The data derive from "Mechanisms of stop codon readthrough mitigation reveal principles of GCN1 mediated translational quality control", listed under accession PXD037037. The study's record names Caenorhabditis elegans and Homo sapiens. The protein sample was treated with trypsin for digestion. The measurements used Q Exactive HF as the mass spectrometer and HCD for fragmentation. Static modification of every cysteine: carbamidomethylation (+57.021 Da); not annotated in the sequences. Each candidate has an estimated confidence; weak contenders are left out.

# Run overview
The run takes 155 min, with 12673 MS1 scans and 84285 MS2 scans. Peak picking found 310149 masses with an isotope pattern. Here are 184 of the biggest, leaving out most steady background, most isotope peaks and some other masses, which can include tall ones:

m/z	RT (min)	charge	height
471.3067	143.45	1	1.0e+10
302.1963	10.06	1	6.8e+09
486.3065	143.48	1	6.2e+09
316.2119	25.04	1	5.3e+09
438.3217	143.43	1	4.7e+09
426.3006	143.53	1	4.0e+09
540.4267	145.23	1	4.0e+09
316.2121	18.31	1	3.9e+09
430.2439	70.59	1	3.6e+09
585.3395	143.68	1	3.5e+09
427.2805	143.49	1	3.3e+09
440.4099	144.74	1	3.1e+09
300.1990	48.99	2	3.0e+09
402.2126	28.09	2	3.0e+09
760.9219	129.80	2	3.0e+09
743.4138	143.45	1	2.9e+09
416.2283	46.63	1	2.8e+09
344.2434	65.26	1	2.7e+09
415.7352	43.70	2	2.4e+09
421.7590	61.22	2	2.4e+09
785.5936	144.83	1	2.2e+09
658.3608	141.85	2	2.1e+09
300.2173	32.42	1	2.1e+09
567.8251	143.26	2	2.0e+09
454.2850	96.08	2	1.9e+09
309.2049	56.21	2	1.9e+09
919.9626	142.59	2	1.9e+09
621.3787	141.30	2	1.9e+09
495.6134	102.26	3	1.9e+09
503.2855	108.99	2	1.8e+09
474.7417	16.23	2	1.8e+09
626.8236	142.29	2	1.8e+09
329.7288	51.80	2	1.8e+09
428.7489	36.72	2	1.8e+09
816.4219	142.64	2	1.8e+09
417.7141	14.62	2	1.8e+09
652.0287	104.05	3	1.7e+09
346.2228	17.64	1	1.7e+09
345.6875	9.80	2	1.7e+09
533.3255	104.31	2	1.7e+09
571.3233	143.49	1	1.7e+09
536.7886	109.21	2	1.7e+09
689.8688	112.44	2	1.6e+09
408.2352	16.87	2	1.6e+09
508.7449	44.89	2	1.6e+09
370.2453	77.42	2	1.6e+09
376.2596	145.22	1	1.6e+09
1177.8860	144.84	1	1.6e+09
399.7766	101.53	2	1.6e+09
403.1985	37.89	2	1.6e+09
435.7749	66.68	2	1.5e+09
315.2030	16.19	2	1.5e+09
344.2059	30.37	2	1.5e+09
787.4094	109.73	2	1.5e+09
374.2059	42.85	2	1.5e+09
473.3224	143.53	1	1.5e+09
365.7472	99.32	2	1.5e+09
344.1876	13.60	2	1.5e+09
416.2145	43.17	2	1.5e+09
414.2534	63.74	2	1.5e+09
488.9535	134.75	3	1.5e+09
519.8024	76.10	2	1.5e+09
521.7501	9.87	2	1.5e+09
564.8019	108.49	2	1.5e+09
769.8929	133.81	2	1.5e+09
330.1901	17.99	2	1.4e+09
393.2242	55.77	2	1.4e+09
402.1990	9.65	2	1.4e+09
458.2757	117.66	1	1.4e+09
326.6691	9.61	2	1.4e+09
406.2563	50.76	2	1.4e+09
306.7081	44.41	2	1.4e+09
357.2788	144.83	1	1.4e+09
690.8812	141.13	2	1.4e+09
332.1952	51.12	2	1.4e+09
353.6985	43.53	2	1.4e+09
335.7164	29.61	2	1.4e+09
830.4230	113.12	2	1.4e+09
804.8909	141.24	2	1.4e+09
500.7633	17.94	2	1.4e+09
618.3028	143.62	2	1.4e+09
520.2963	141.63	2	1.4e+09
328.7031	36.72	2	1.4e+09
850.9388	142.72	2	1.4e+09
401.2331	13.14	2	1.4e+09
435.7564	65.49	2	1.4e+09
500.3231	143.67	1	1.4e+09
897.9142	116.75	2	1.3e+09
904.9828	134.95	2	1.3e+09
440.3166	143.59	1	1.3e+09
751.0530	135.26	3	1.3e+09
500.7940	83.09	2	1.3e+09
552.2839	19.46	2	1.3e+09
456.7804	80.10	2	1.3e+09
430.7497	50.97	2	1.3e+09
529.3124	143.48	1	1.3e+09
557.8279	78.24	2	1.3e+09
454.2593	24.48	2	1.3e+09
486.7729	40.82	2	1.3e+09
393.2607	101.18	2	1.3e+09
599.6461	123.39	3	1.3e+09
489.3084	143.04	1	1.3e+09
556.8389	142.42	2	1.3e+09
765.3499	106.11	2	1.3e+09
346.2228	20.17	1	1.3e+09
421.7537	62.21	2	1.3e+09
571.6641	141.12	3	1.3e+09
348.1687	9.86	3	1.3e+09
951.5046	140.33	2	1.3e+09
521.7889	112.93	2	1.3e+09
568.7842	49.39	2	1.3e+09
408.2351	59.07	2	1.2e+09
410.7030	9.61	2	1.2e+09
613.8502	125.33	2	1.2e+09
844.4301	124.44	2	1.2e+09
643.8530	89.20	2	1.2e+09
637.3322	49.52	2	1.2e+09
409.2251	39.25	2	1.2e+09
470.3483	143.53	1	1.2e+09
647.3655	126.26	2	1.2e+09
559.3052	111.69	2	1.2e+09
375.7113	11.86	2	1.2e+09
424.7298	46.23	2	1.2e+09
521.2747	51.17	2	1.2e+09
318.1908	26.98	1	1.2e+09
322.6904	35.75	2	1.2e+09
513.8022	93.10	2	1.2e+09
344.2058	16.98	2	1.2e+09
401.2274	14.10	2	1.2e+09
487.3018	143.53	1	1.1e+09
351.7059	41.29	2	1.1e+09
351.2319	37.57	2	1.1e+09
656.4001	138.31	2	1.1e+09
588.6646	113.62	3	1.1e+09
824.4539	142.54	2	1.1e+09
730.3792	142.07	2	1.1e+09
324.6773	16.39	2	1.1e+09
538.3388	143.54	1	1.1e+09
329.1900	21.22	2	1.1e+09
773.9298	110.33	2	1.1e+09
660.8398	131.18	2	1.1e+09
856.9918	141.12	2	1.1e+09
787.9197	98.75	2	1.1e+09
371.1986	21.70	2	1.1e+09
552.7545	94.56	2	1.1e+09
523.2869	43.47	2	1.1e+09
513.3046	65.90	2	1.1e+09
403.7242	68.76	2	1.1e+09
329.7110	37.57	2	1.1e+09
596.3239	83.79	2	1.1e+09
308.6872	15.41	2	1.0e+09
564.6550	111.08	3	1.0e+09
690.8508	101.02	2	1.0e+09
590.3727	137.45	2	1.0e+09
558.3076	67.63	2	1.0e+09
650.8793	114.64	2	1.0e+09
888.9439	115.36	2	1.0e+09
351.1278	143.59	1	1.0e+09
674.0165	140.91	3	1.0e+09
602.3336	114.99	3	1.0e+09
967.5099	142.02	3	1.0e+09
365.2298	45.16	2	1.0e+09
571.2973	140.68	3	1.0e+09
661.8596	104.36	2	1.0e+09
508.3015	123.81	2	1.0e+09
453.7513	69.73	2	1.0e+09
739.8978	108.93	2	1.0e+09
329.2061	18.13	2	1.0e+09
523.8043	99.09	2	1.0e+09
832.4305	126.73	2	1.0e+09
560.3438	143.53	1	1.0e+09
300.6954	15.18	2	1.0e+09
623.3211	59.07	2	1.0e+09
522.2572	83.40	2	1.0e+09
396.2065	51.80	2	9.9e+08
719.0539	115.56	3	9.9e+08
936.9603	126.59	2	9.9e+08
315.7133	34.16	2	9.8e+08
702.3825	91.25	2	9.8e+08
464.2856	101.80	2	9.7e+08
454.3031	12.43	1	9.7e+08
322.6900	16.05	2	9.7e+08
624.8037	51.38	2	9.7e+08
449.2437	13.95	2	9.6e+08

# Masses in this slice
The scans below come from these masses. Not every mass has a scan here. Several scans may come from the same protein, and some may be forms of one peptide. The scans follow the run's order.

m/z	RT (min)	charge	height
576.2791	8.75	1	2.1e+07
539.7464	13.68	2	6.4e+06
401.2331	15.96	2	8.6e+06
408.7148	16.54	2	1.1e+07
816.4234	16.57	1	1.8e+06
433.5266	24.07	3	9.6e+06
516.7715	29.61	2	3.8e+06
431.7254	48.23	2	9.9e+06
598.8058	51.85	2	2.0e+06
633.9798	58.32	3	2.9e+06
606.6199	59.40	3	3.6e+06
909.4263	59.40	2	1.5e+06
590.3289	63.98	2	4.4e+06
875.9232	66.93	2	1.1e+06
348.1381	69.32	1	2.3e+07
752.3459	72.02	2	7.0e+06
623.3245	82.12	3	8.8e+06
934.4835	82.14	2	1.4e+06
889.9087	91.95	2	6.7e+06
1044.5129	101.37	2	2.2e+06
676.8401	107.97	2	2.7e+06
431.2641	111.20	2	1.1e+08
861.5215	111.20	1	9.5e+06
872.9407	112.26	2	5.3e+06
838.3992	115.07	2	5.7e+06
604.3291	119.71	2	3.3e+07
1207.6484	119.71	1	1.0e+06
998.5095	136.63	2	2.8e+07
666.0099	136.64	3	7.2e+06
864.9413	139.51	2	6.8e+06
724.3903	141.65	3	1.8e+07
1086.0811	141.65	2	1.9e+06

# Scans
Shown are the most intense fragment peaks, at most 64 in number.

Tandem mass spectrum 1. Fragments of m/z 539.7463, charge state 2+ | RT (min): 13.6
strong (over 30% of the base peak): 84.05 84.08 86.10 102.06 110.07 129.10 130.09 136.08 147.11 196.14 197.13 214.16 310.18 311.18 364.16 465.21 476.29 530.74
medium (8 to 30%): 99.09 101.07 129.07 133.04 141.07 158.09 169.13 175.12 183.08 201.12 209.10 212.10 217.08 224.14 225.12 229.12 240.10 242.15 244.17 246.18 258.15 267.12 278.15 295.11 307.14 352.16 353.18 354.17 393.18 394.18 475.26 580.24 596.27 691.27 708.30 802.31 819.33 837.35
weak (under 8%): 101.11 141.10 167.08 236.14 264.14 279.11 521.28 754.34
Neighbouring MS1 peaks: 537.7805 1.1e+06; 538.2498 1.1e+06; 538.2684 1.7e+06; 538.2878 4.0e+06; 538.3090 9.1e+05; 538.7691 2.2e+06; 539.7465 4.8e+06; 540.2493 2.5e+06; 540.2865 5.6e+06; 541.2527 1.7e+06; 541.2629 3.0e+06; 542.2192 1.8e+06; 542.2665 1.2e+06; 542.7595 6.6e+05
Likeliest peptide: QLEQDTGCK 99%
From: Female germline-specific tumor suppressor gld-1 (gld-1, Q17339)
Ions assigned:
ion	m/z
y_1	147.11
y_1-H2O	129.10
imm K-NH3	84.08
p-H2O 2+	530.74
imm L/I	86.10
imm E	102.06
y_4	465.21
y_1-NH3	130.09
a_2	214.16
imm E-H2O	84.05
y_3	364.16
y_5	580.24
a_1	101.07
y_2	307.14
y_7	837.35
b_2-NH3	225.12
b_2-H2O	224.14
y_6-NH3	691.27
imm C(cam)	133.04
b_2	242.15
y_6	708.30
y_7-H2O	819.33
b_5-H2O	596.27
b_3-H2O	353.18
b_3-NH3	354.17
b_7-H2O	754.34
imm K	101.11

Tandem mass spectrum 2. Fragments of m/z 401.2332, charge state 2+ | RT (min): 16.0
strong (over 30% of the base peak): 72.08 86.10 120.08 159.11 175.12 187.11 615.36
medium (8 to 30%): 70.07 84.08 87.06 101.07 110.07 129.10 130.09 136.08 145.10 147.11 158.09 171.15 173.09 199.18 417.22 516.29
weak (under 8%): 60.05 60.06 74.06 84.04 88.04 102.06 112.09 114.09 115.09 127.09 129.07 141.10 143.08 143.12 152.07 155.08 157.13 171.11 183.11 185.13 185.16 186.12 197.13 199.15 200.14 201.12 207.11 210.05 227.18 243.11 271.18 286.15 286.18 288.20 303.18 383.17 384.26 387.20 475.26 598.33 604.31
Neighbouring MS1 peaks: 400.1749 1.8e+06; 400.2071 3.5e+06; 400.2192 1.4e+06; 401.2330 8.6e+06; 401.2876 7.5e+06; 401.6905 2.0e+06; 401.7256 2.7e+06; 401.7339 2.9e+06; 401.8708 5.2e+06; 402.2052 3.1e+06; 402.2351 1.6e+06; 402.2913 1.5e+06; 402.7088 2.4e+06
Likeliest peptide: SVVVNQR 80%
From: AB hydrolase-1 domain-containing protein (abhd-3.1, Q9U1Z6), if the peptide is right
Ions assigned:
ion	m/z
a_2	159.11
y_1	175.12
imm V	72.08
y_5	615.36
b_2	187.11
VV-CO internal	171.15
y_4	516.29
y_3	417.22
imm Q	101.07
y_1-NH3	158.09
imm N	87.06
VV internal	199.15
imm Q-NH3	84.04
a_1	60.05
imm R-NH3	112.09
y_2	303.18
y_5-NH3	598.33
b_3	286.18

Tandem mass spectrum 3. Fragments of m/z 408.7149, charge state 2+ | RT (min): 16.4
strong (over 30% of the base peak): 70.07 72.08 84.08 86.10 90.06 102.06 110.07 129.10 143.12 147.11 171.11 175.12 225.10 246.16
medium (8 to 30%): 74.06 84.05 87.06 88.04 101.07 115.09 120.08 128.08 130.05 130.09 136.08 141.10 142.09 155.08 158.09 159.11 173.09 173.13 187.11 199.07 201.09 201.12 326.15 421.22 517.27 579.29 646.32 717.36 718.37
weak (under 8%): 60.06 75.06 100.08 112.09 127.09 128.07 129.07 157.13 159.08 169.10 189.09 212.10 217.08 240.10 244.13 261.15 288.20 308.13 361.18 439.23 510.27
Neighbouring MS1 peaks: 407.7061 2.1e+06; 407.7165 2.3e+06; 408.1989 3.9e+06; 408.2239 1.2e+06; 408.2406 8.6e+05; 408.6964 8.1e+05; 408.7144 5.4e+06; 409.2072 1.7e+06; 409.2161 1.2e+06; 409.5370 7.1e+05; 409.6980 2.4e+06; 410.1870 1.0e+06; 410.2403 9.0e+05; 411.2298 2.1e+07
Likeliest peptide: VAEGVDAR 98%
From: Acyl-coenzyme A thioesterase 8 (CELE_Y87G2A.2, Q9U1Q5)
Ions assigned:
ion	m/z
a_2	143.12
imm V	72.08
y_2	246.16
y_1	175.12
imm E	102.06
b_2	171.11
y_6	646.32
imm E-H2O	84.05
y_7	717.36
y_5	517.27
y_1-NH3	158.09
imm D	88.04
imm R-NH3	112.09
y_3	361.18

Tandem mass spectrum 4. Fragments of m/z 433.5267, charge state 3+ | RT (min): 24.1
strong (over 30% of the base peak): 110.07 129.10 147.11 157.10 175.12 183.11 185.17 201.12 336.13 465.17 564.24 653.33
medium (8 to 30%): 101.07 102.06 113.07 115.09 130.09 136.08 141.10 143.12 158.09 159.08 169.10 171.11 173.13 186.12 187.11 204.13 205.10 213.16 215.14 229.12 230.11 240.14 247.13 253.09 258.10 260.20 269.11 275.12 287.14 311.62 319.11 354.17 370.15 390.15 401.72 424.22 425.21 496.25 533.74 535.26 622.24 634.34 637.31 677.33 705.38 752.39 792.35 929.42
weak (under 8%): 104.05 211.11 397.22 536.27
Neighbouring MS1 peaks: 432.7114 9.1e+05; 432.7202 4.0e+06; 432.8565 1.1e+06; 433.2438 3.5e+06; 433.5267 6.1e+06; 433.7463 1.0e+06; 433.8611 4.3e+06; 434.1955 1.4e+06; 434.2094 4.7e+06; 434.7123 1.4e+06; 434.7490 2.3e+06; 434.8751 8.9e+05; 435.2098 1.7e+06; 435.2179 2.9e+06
Likeliest peptide: no peptide assigned

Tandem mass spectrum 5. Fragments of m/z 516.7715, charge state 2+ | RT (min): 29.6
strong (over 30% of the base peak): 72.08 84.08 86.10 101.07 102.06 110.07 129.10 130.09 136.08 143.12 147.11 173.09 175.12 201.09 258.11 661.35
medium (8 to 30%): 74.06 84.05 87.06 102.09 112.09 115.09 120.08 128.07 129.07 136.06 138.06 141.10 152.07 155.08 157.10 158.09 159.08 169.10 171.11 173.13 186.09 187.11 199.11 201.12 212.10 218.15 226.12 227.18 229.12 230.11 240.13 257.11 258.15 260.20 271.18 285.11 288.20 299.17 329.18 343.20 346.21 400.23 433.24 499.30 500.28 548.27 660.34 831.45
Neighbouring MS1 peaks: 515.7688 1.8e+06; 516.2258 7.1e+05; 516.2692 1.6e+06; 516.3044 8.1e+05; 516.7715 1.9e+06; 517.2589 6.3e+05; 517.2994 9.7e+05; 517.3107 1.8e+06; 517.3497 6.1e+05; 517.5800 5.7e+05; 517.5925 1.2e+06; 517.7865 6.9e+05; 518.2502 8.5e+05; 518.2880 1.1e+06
Likeliest peptide: GAGSVIDSAQK 99%
From: Prominin-like protein (CELE_M28.9, Q21571)
Ions assigned:
ion	m/z
imm L/I	86.10
y_1	147.11
y_1-H2O	129.10
y_6	661.35
imm K-NH3	84.08
a_2	101.07
y_1-NH3	130.09
imm V	72.08
b_2	129.07
a_3	158.09
y_2-NH3	258.15
y_5	548.27
imm Q-NH3	84.05
y_3-NH3	329.18
b_3	186.09
y_4	433.24
y_3	346.21

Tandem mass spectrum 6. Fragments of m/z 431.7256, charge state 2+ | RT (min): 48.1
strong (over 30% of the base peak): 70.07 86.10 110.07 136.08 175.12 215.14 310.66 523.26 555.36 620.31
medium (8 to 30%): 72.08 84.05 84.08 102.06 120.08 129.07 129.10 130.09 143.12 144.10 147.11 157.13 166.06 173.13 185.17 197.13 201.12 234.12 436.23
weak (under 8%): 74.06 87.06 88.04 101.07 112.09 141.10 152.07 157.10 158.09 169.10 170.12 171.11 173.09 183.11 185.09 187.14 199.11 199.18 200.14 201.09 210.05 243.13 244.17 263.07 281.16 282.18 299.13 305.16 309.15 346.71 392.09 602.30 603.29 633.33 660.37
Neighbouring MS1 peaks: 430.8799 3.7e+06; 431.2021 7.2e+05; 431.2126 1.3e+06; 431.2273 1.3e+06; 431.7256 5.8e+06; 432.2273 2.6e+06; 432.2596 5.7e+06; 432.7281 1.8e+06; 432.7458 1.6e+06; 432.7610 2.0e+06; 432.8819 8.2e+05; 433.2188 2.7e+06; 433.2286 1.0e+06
Likeliest peptide: EIPSNFR 45%
From: DOMON domain-containing protein (CELE_R09F10.8, Q23031), if the peptide is right
Ions assigned:
ion	m/z
imm L/I	86.10
a_2	215.14
imm P	70.07
y_5	620.31
y_5 2+	310.66
y_4	523.26
y_1	175.12
a_1	102.06
y_3	436.23
imm E-H2O	84.05
imm F	120.08
PS-CO internal	157.10
y_1-NH3	158.09
b_2	243.13
PS internal	185.09
imm R-NH3	112.09
y_5-NH3	603.29
PSN internal	299.13
y_2-NH3	305.16
imm N	87.06
y_5-H2O	602.30

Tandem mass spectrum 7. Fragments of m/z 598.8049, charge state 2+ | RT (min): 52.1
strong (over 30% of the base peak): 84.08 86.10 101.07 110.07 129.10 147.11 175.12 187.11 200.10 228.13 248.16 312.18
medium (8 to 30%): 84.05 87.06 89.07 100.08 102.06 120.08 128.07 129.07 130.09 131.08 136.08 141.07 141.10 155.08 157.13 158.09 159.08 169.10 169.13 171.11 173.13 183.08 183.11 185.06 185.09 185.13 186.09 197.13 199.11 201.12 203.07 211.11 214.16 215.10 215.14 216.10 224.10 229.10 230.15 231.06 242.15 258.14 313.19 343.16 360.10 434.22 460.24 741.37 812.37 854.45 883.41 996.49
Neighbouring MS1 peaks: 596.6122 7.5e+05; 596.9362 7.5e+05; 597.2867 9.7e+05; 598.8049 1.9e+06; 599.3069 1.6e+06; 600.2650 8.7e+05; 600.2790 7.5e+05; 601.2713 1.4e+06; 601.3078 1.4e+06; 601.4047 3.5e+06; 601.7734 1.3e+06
Likeliest peptide: DVQLNSLDHR 80%; else AQLASQYMQR selected as M+1 5%
From: Synaptobrevin-like protein (Q7KIS0), if the peptide is right
Ions assigned, assuming the first:
ion	m/z
imm L/I	86.10
a_2	187.11
y_2	312.18
imm H	110.07
y_1	175.12
imm Q	101.07
imm Q-NH3	84.05
b_2	215.10
imm N	87.06
y_6	741.37
b_3	343.16
y_7	854.45
y_1-NH3	158.09

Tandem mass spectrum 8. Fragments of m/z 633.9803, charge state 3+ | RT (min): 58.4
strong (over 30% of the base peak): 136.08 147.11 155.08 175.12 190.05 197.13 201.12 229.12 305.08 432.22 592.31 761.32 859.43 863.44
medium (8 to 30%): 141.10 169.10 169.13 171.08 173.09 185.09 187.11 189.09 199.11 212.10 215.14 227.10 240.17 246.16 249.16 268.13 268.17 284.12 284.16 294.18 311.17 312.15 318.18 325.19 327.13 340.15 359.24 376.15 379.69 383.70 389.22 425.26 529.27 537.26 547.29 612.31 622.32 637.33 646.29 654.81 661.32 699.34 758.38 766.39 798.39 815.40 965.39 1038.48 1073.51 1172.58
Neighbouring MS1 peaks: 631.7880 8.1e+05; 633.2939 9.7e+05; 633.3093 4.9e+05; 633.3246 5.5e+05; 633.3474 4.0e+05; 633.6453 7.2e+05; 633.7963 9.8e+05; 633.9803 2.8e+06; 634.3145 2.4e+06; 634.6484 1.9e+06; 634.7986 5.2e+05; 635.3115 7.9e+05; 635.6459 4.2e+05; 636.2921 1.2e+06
Likeliest peptide: GPLGPP(ox)GPP(ox)GPEGPNGTAGNK 65%
From: Nematode cuticle collagen N-terminal domain-containing protein (col-119, Q18799), if the peptide is right
Ions assigned:
ion	m/z
b_10	859.43
b_2	155.08
y_1	147.11
b_7	592.31
y_9	815.40
y_6	547.29
y_8	758.38
a_3	240.17
y_8 2+	379.69
b_3	268.17
y_7	661.32
y_4	389.22
y_3	318.18
GPP(ox) internal	268.13
y_6-H2O	529.27
GPE internal	284.12
y_14 2+	654.81
b_4	325.19

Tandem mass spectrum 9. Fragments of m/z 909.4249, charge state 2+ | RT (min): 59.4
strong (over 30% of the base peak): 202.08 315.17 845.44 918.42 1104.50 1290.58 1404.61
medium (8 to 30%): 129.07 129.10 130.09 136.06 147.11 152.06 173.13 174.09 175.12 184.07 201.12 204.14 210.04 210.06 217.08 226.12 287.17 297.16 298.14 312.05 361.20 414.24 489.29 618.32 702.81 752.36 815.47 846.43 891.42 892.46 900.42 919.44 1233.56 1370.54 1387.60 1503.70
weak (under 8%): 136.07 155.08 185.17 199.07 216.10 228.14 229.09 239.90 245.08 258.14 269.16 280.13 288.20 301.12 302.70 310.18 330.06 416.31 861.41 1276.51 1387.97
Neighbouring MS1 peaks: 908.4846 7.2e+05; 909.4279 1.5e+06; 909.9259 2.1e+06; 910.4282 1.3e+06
Likeliest peptide: NSLVNGEWGNEEREGK 99%
From: 32 kDa beta-galactoside-binding lectin lec-3 (lec-3, Q09581)
Ions assigned:
ion	m/z
b_3	315.17
y_12	1404.61
b_2	202.08
y_8	918.42
y_9	1104.50
y_11	1290.58
b_3-H2O	297.16
y_12-NH3	1387.60
y_1-H2O	129.10
y_13	1503.70
y_1	147.11
a_2	174.09
a_3	287.17
b_4	414.24
y_10	1233.56
y_5	618.32
y_1-NH3	130.09
b_2-H2O	184.07
y_12 2+	702.81
SL-CO internal	173.13
b_3-NH3	298.14
SL internal	201.12
y_2	204.14
y_4	489.29
b_8	900.42
y_7	861.41
NGE internal	301.12

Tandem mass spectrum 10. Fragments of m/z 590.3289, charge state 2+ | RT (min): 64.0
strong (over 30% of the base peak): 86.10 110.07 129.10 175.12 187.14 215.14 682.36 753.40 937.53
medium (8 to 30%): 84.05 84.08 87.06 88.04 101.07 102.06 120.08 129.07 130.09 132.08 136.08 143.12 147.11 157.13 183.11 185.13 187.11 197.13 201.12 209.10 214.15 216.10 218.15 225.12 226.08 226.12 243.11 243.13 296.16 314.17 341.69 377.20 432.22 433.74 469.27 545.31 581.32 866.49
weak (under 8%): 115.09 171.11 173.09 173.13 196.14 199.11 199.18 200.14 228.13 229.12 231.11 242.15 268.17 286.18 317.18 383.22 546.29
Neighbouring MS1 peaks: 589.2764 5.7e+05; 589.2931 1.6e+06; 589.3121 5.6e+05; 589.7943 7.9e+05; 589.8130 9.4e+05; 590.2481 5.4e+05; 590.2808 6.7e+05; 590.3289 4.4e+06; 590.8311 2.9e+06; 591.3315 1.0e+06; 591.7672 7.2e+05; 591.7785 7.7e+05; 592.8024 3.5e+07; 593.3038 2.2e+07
Likeliest peptide: EIALAHLQER 99%
From: Uncharacterized protein (tag-281, Q9U3J3)
Ions assigned:
ion	m/z
imm L/I	86.10
a_2	215.14
y_6	753.40
imm H	110.07
y_1	175.12
y_5	682.36
y_8	937.53
b_2	243.13
y_5 2+	341.69
y_4	545.31
imm Q	101.07
b_3	314.17
a_1	102.06
IA internal	185.13
IA-CO internal	157.13
y_7	866.49
imm E-H2O	84.05
LQ-CO internal	214.15
y_8 2+	469.27
y_6 2+	377.20
y_3	432.22
b_3-H2O	296.16
b_2-H2O	225.12
AH internal	209.10
y_7 2+	433.74
p-H2O 2+	581.32
a_3	286.18
LQ internal	242.15

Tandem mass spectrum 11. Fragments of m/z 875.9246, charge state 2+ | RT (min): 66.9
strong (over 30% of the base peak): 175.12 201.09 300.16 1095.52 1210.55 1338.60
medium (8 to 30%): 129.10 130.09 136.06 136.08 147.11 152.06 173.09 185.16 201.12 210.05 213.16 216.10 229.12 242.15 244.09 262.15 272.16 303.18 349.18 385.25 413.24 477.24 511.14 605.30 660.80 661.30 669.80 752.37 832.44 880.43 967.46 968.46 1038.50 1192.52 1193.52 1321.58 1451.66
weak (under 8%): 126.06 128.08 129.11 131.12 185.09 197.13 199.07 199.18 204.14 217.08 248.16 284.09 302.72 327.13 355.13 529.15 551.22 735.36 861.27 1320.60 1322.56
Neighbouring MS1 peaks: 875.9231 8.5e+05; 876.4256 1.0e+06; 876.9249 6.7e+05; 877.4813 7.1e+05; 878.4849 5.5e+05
Likeliest peptide: AEVLQN(deam)GASQFQQSSR 99%
From: Synaptobrevin-like protein (Q7KIS0)
Ions assigned:
ion	m/z
b_2	201.09
b_3	300.16
y_11	1210.55
y_10	1095.52
y_12	1338.60
y_1	175.12
y_8	967.46
y_12-NH3	1321.58
y_6	752.37
a_2	173.09
LQ internal	242.15
y_3	349.18
y_5	605.30
y_12-NH3 2+	661.30
y_4	477.24
a_3	272.16
y_11-NH3	1193.52
y_12 2+	669.80
VL-CO internal	185.16
b_4	413.24
VL internal	213.16
y_7	880.43
y_12-H2O 2+	660.80
SQ internal	216.10
a_4	385.25
y_2	262.15
EV-CO internal	201.12
QN(deam) internal	244.09
y_9	1038.50
EV internal	229.12
y_11-H2O	1192.52
y_13	1451.66
y_12-H2O	1320.60
imm R	129.11

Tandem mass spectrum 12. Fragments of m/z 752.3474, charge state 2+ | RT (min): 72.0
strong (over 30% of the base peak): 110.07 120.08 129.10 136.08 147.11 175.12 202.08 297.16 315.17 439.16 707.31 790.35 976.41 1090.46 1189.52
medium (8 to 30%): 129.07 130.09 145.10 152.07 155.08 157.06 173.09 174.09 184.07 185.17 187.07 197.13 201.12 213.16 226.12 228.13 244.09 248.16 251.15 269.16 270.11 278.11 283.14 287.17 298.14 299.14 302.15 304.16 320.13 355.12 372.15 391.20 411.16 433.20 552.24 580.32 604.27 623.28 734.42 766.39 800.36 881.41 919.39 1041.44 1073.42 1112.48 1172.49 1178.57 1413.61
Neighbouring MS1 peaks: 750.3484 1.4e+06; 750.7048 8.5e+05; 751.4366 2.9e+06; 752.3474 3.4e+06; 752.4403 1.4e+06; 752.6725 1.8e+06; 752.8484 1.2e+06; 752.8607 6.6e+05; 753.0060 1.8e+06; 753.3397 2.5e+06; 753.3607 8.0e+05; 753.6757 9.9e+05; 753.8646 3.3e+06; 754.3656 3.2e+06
Compared with scan 9, this peptide measures about 314.15 Da lighter. The peaks in common include scan 9's b_2 and b_3. Shifted by that mass: scan 9's y_5 to 304.16 (y_2 here), y_8 to 604.27 (y_5 here), y_9 to 790.35 (y_6 here), y_10 to 919.39 (y_7 here), y_11 to 976.41 (y_8 here).
Likeliest peptide: NSLVNGEWGNEER 99%
From: 32 kDa beta-galactoside-binding lectin lec-3 (lec-3, Q09581)
Ions assigned:
ion	m/z
y_9	1090.46
b_3	315.17
b_2	202.08
y_10	1189.52
y_6	790.35
y_8	976.41
b_3-H2O	297.16
y_1	175.12
y_5	604.27
NE internal	244.09
a_2	174.09
a_3	287.17
y_2	304.16
y_9-NH3	1073.42
b_3-NH3	298.14
SL internal	201.12
b_2-H2O	184.07
y_7	919.39
GE internal	187.07
y_10-NH3	1172.49
LV-CO internal	185.17
y_3	433.20
LV internal	213.16

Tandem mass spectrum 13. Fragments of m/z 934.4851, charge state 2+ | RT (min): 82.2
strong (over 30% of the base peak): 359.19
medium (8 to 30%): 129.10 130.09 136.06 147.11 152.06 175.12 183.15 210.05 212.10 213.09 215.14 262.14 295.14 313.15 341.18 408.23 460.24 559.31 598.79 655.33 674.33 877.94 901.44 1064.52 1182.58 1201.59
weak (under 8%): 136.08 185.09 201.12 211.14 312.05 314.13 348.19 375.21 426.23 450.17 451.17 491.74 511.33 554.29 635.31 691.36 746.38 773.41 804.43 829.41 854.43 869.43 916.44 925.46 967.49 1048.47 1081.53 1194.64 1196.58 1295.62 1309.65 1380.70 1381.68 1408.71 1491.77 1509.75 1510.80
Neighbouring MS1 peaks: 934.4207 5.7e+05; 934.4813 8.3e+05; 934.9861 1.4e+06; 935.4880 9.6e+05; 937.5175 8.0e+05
Likeliest peptide: IPGGTIQHYQVDVTPDK 99%
From: Protein argonaute-1 (alg-1, G5EES3)
Ions assigned:
ion	m/z
y_3	359.19
y_16 2+	877.94
y_1	147.11
y_4	460.24
y_2	262.14
y_1-H2O	129.10
y_1-NH3	130.09
y_10	1201.59
y_5	559.31
PD internal	213.09
b_12 2+	655.33
y_3-H2O	341.18
TI internal	215.14
PGGT internal	313.15
y_9	1064.52
b_5-H2O	408.23
PGG internal	212.10
y_6	674.33
a_2	183.15
imm Y	136.08
b_12	1309.65
y_15 2+	829.41
b_13	1408.71
b_14	1509.75
b_5	426.23
b_9	967.49
b_14-H2O	1491.77
p-H2O 2+	925.46
y_16-NH3 2+	869.43
b_14-H2O 2+	746.38
b_8	804.43
VT internal	201.12
TPD internal	314.13
PD-CO internal	185.09
y_7	773.41
b_2	211.14
PGGTIQ internal	554.29
b_11	1194.64

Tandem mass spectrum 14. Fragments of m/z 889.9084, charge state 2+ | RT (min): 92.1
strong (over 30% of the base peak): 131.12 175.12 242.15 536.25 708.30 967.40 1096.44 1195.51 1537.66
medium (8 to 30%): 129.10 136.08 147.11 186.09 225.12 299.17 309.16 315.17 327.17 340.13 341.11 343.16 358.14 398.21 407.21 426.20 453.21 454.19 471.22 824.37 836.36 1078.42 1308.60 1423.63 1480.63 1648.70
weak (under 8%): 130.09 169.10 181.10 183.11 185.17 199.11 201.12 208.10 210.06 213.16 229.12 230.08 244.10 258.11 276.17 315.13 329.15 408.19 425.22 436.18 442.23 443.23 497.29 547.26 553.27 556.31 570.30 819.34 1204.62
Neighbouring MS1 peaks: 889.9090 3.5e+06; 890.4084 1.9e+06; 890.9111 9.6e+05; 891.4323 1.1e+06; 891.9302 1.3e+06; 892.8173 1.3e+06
Likeliest peptide: IQGGDIVEMQGDEMTR 99%
From: Isocitrate dehydrogenase [NADP] (idh-1, H9G2T4)
Ions assigned:
ion	m/z
y_14	1537.66
y_9	1096.44
y_10	1195.51
b_2	242.15
y_8	967.40
y_4	536.25
y_1	175.12
y_6	708.30
y_11	1308.60
b_5	471.22
y_7	836.36
b_2-NH3	225.12
QGGD internal	358.14
b_5-NH3	454.19
y_13	1480.63
GGDI internal	343.16
b_5-H2O	453.21
y_9-H2O	1078.42
b_3	299.17
y_3	407.21
QG internal	186.09
y_12	1423.63
y_15-NH3	1648.70
y_2	276.17
IV internal	213.16
DI internal	229.12
DI-CO internal	201.12
GGD internal	230.08
IV-CO internal	185.17
y_7-NH3	819.34

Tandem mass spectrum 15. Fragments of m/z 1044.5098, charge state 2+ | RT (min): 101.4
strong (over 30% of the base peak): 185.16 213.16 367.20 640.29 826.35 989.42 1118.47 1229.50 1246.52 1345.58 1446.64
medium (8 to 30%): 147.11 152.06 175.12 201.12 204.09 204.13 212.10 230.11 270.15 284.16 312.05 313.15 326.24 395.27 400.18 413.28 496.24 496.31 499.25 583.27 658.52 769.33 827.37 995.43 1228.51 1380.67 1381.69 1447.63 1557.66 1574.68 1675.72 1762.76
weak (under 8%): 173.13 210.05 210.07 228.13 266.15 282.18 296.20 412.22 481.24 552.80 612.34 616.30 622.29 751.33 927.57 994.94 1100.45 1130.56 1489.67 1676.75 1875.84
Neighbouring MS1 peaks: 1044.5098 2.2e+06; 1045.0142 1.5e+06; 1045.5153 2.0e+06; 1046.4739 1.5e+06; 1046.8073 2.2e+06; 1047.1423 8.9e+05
Likeliest peptide: VILSTQTVQEYGEGSEYGK 99%
From: Transcription initiation factor IIF subunit alpha (gtf-2f1, Q17558)
Ions assigned:
ion	m/z
b_2	213.16
a_2	185.16
y_8	826.35
y_9	989.42
y_6	640.29
y_13	1446.64
y_3	367.20
y_11	1246.52
y_11-NH3	1229.50
y_12	1345.58
y_10	1118.47
b_3	326.24
y_2	204.13
LS internal	201.12
TQ internal	230.11
y_15	1675.72
y_16	1762.76
y_1	147.11
y_5	583.27
TQ-H2O internal	212.10
y_11-H2O	1228.51
y_4	496.24
y_14-NH3	1557.66
y_7	769.33
b_5-H2O	496.31
b_4-H2O	395.27
y_14	1574.68
b_4	413.28
LS-CO internal	173.13
VQ internal	228.13
y_7-H2O	751.33
y_10-H2O	1100.45
y_6-H2O	622.29
y_17	1875.84

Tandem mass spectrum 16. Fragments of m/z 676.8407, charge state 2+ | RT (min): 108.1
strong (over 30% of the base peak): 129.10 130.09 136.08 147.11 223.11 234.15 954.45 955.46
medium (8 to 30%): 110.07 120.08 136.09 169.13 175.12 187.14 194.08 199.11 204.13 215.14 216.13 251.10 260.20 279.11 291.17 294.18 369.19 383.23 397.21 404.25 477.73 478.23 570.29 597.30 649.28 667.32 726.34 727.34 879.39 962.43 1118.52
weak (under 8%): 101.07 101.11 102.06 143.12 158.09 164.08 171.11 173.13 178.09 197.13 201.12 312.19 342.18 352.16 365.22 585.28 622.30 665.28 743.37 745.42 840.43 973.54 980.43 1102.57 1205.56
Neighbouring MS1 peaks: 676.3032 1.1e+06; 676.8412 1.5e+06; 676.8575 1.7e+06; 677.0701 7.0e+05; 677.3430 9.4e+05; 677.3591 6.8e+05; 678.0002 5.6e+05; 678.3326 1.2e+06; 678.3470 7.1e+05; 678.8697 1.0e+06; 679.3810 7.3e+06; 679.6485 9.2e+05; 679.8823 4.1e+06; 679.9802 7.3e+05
Likeliest peptide: SYEDLNNLISGK 99%
From: Prominin-like protein (CELE_M28.9, Q21571)
Ions assigned:
ion	m/z
a_2	223.11
imm Y	136.08
y_1	147.11
y_1-H2O	129.10
y_1-NH3	130.09
b_2	251.10
y_3	291.17
y_4	404.25
y_2	204.13
y_10	1102.57
y_9	973.54
imm E	102.06
LNN internal	342.18
y_7	745.42
imm K	101.11

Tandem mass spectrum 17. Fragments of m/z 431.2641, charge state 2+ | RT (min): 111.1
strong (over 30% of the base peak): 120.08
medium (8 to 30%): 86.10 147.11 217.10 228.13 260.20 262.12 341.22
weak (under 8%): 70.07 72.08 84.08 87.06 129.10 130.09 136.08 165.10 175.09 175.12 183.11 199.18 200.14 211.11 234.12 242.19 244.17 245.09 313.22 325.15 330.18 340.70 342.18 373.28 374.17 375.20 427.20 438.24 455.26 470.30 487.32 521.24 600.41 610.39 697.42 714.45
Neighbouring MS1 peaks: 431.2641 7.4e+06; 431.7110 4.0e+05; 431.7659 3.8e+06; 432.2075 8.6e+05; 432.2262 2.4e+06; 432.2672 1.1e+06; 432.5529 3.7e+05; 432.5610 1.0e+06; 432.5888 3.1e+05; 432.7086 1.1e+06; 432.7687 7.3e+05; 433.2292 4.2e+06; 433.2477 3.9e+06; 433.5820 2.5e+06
Likeliest peptide: FNINLLK 99%
From: 32 kDa beta-galactoside-binding lectin lec-3 (lec-3, Q09581)
Ions assigned:
ion	m/z
imm F	120.08
NI internal	228.13
imm L/I	86.10
y_1	147.11
INL internal	341.22
y_2	260.20
b_2	262.12
y_1-H2O	129.10
y_1-NH3	130.09
y_5	600.41
NIN internal	342.18
y_6	714.45
NI-CO internal	200.14
y_4	487.32
b_2-NH3	245.09
y_6-NH3	697.42
imm K-NH3	84.08
NINL internal	455.26
y_3	373.28
a_2	234.12
y_4-NH3	470.30
y_2-H2O	242.19
y_4 2+	244.17
b_3	375.20
imm N	87.06

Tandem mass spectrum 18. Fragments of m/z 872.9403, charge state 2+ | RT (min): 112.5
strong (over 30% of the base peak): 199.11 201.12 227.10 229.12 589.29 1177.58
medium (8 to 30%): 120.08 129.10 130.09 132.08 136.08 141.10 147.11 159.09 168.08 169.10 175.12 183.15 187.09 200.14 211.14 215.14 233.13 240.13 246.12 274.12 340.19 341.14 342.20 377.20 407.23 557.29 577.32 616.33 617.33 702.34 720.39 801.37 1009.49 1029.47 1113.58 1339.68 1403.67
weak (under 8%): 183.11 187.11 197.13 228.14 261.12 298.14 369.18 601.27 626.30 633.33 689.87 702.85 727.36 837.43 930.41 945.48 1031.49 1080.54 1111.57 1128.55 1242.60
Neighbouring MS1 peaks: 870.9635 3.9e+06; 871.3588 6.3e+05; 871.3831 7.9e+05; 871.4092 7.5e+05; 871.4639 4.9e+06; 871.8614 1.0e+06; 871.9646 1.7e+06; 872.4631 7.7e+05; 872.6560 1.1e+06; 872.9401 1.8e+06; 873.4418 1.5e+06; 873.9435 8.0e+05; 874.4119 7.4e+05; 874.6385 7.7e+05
Likeliest peptide: VELPEPAGDM(ox)ISITEK 99%
From: Female germline-specific tumor suppressor gld-1 (gld-1, Q17339)
Ions assigned:
ion	m/z
b_2	229.12
y_11 2+	589.29
y_11	1177.58
a_2	201.12
y_1	147.11
y_11-CH4SO	1113.58
y_1-H2O	129.10
y_3	377.20
y_13	1403.67
y_11-CH4SO 2+	557.29
y_9	1009.49
y_13-CH4SO	1339.68
y_1-NH3	130.09
b_3	342.20
y_13 2+	702.34
y_5	577.32
ELP internal	340.19
PAGD internal	341.14
EPA internal	298.14
y_10	1080.54
PAGDM(ox)I internal	601.27

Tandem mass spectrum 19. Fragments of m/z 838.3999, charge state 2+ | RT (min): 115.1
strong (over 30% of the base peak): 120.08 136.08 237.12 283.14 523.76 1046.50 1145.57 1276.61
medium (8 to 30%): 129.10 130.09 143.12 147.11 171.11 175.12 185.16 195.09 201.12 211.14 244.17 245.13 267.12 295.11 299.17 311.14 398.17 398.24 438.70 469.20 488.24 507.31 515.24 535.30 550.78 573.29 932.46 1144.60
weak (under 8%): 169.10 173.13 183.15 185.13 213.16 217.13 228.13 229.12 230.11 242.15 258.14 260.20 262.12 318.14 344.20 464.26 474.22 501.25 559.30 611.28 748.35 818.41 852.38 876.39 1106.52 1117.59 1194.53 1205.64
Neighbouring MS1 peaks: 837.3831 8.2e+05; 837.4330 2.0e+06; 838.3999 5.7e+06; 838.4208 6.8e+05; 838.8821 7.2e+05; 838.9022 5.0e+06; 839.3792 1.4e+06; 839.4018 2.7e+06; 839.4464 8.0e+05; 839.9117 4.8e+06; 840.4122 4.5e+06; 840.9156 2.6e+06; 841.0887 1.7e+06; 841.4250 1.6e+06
Likeliest peptide: AVQVHPDANNVMYFA 99%
From: Protein argonaute-1 (alg-1, G5EES3)
Ions assigned:
ion	m/z
imm F	120.08
imm Y	136.08
b_10	1046.50
b_10 2+	523.76
y_2	237.12
YF-CO internal	283.14
b_11	1145.57
b_12	1276.61
b_5	535.30
YF internal	311.14
b_11 2+	573.29
MY-CO internal	267.12
b_3	299.17
b_2	171.11
b_9	932.46
PDAN internal	398.17
MY internal	295.11
a_5	507.31
a_2	143.12
b_10-NH3 2+	515.24
b_4	398.24
PDANNV internal	611.28
VQ internal	228.13
b_8	818.41

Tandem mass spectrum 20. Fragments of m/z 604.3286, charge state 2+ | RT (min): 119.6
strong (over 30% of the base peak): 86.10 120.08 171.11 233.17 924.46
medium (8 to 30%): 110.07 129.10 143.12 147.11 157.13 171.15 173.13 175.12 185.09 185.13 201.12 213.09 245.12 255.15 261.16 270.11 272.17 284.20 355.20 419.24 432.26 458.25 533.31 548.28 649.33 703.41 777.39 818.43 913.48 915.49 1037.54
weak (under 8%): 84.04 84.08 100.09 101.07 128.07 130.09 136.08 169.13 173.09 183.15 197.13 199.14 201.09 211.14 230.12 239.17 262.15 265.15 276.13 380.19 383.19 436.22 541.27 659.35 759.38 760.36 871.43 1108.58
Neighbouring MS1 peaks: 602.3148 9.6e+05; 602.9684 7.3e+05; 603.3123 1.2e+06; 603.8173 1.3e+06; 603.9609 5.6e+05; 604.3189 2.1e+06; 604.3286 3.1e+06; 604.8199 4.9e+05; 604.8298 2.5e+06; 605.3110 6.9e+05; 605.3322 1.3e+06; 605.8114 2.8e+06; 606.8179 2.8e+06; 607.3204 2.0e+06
Likeliest peptide: VALFQTEFPR 99%
From: Female germline-specific tumor suppressor gld-1 (gld-1, Q17339)
Ions assigned:
ion	m/z
imm L/I	86.10
imm F	120.08
LF-CO internal	233.17
b_2	171.11
y_7	924.46
y_6	777.39
y_5	649.33
y_1	175.12
AL-CO internal	157.13
a_2	143.12
AL internal	185.13
y_3	419.24
y_8	1037.54
LF internal	261.16
y_2	272.17
b_3	284.20
y_2-NH3	255.15
y_4	548.28
y_6-NH3	760.36
imm Q	101.07
FQ internal	276.13
y_6-H2O 2+	380.19
imm E-H2O	84.04
y_9	1108.58
y_6-H2O	759.38

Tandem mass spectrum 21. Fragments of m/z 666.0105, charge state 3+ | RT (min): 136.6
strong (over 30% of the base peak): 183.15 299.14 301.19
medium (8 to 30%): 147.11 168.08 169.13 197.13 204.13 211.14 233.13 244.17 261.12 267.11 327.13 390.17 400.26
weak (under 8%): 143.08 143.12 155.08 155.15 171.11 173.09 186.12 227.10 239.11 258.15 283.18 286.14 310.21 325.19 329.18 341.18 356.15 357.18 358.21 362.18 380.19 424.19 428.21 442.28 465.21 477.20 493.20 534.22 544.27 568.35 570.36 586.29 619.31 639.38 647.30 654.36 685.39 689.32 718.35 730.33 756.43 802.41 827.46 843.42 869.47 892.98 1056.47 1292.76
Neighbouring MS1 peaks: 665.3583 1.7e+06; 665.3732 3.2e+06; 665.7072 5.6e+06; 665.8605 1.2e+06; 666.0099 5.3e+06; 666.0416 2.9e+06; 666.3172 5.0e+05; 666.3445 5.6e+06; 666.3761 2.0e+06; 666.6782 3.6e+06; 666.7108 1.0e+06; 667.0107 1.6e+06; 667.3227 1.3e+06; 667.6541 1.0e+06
Likeliest peptide: YYPVPYESGIAADGLVPGK 99%
From: 32 kDa beta-galactoside-binding lectin lec-3 (lec-3, Q09581)
Ions assigned:
ion	m/z
y_3	301.19
a_2	299.14
y_2	204.13
PV-CO internal	169.13
PYE internal	390.17
y_1	147.11
PV internal	197.13
b_2	327.13
YP internal	261.12
YP-CO internal	233.13
y_4	400.26
y_8	756.43
y_6	570.36
y_9	827.46
y_7	685.39
DGL internal	286.14
PYESG internal	534.22
PYESGI internal	647.30
y_3-H2O	283.18
ADGL internal	357.18
GI-CO internal	143.12
y_2-H2O	186.12
SGIA internal	329.18
PG internal	155.08
PYES internal	477.20
PVPYE internal	586.29
LVP internal	310.21
b_9	1056.47
SGI internal	258.15
AA internal	143.08
GI internal	171.11

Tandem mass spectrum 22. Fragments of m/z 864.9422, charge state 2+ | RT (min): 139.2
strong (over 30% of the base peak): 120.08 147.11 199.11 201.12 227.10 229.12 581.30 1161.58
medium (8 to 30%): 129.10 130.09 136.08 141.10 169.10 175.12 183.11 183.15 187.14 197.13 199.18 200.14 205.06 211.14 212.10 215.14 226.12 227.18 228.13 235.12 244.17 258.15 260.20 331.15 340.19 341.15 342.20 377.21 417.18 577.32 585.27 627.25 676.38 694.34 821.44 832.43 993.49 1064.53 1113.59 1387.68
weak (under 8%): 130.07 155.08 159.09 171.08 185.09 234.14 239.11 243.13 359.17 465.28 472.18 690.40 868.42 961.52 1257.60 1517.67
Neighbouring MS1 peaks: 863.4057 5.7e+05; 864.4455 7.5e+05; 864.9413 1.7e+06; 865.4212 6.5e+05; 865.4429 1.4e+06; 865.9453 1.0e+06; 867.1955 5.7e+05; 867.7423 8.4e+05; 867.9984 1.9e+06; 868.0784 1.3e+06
Against scan 18, the neutral mass is about 16.00 Da lighter. Shared peaks include scan 18's b_2, b_3, y_1, y_3 and y_5. Moved by the same mass, divided by the ion's charge: scan 18's y_9 to 993.49, y_10 to 1064.53, y_11 to 1161.58, y_11 2+ to 581.30, y_13 to 1387.68.
Likeliest peptide: VELPEPAGDMISITEK 99%
From: Female germline-specific tumor suppressor gld-1 (gld-1, Q17339)
Ions assigned:
ion	m/z
b_2	229.12
y_11	1161.58
y_11 2+	581.30
a_2	201.12
y_1	147.11
y_13	1387.68
y_1-H2O	129.10
y_9	993.49
y_5	577.32
y_1-NH3	130.09
ELP internal	340.19
y_10	1064.53
y_3	377.21
PAGD internal	341.15
PAGDMI internal	585.27
PAG internal	226.12
y_7	821.44
b_3	342.20
y_13 2+	694.34
y_2-H2O	258.15
y_6	690.40

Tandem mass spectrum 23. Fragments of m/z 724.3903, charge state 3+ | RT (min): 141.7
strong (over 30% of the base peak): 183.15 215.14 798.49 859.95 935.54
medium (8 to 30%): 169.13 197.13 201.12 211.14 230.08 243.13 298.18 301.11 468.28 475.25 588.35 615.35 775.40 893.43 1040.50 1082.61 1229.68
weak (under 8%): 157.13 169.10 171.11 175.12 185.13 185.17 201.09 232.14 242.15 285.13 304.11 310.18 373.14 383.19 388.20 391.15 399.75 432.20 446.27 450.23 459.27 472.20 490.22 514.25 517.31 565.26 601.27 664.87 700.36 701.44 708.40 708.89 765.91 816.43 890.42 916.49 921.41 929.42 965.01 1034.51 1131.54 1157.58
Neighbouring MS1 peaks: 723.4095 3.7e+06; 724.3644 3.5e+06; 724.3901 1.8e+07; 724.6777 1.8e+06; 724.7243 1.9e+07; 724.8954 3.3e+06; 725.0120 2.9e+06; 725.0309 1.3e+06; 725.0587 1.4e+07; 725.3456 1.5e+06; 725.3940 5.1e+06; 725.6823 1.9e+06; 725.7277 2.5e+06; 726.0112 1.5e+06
Likeliest peptide: LEPISTDSVFFHPIAATIGR 99%
From: DOMON domain-containing protein (CELE_R09F10.8, Q23031)
Ions assigned:
ion	m/z
y_8	798.49
PI-CO internal	183.15
y_16 2+	859.95
a_2	215.14
y_9	935.54
PI internal	211.14
b_2	243.13
y_11	1229.68
y_6	588.35
y_10	1082.61
y_11 2+	615.35
PIS internal	298.18
IS internal	201.12
y_9 2+	468.28
y_15 2+	816.43
y_5	517.31
y_13 2+ isotope	708.89
y_8 2+	399.75
y_13 2+	708.40
IG internal	171.11
y_1	175.12
y_18 2+	965.01
y_14 2+	765.91
STDS internal	391.15
FFH internal	432.20
y_9-H2O 2+	459.27
PISTD internal	514.25
STD internal	304.11
FH internal	285.13
y_17 2+	916.49
IA-CO internal	157.13
IA internal	185.13
y_2	232.14
y_4	446.27
y_12 2+	664.87

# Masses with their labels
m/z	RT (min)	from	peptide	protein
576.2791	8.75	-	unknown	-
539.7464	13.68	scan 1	QLEQDTGCK	gld-1
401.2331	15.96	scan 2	SVVVNQR (uncertain)	abhd-3.1, if the peptide is right
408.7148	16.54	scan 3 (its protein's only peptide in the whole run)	VAEGVDAR	Acyl-coenzyme A thioesterase 8 (Q9U1Q5) (rests on one peptide)
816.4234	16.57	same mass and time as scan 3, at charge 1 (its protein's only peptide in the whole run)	VAEGVDAR	Acyl-coenzyme A thioesterase 8 (Q9U1Q5) (rests on one peptide)
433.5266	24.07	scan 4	unknown	-
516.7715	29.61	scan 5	GAGSVIDSAQK	Prominin-like protein (Q21571)
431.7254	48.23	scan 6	EIPSNFR (only a guess)	DOMON domain-containing protein (Q23031), if the peptide is right
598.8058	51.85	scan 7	DVQLNSLDHR (uncertain)	Synaptobrevin-like protein (Q7KIS0), if the peptide is right
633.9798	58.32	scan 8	GPLGPP(ox)GPP(ox)GPEGPNGTAGNK (uncertain)	col-119, if the peptide is right
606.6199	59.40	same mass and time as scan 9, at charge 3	NSLVNGEWGNEEREGK	lec-3
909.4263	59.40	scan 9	NSLVNGEWGNEEREGK	lec-3
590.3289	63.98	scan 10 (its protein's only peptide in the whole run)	EIALAHLQER	tag-281 (rests on one peptide)
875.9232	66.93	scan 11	AEVLQN(deam)GASQFQQSSR	Synaptobrevin-like protein (Q7KIS0)
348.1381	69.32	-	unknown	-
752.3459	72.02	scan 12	NSLVNGEWGNEER	lec-3
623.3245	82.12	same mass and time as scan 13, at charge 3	IPGGTIQHYQVDVTPDK	alg-1
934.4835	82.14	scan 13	IPGGTIQHYQVDVTPDK	alg-1
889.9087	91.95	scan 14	IQGGDIVEMQGDEMTR	idh-1
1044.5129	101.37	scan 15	VILSTQTVQEYGEGSEYGK	gtf-2f1
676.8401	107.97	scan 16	SYEDLNNLISGK	Prominin-like protein (Q21571)
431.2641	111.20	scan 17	FNINLLK	lec-3
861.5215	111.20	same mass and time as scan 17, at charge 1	FNINLLK	lec-3
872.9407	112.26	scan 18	VELPEPAGDM(ox)ISITEK	gld-1
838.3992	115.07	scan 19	AVQVHPDANNVMYFA	alg-1
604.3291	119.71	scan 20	VALFQTEFPR	gld-1
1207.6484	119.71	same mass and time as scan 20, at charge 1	VALFQTEFPR	gld-1
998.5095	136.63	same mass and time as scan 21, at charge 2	YYPVPYESGIAADGLVPGK	lec-3
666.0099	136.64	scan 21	YYPVPYESGIAADGLVPGK	lec-3
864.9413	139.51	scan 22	VELPEPAGDMISITEK	gld-1
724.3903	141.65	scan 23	LEPISTDSVFFHPIAATIGR	DOMON domain-containing protein (Q23031)
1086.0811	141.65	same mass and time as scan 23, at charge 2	LEPISTDSVFFHPIAATIGR	DOMON domain-containing protein (Q23031)

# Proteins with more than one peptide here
- Scans 1, 18, 20 and 22: 3 peptides of Female germline-specific tumor suppressor gld-1 (gld-1, Q17339). These scans cover residues 183-208 and 235-243 of its 463 residues.
- Scans 5 and 16: 2 peptides of Prominin-like protein (CELE_M28.9, Q21571). These scans cover residues 73-84 and 330-340 of its 817 residues.
- Scans 9, 12, 17 and 21: 4 peptides of 32 kDa beta-galactoside-binding lectin lec-3 (lec-3, Q09581). These scans cover residues 145-163, 178-184 and 217-232 of its 297 residues.
- Scans 13 and 19: 2 peptides of Protein argonaute-1 (alg-1, G5EES3). These scans cover residues 183-199 and 1009-1023 of its 1023 residues.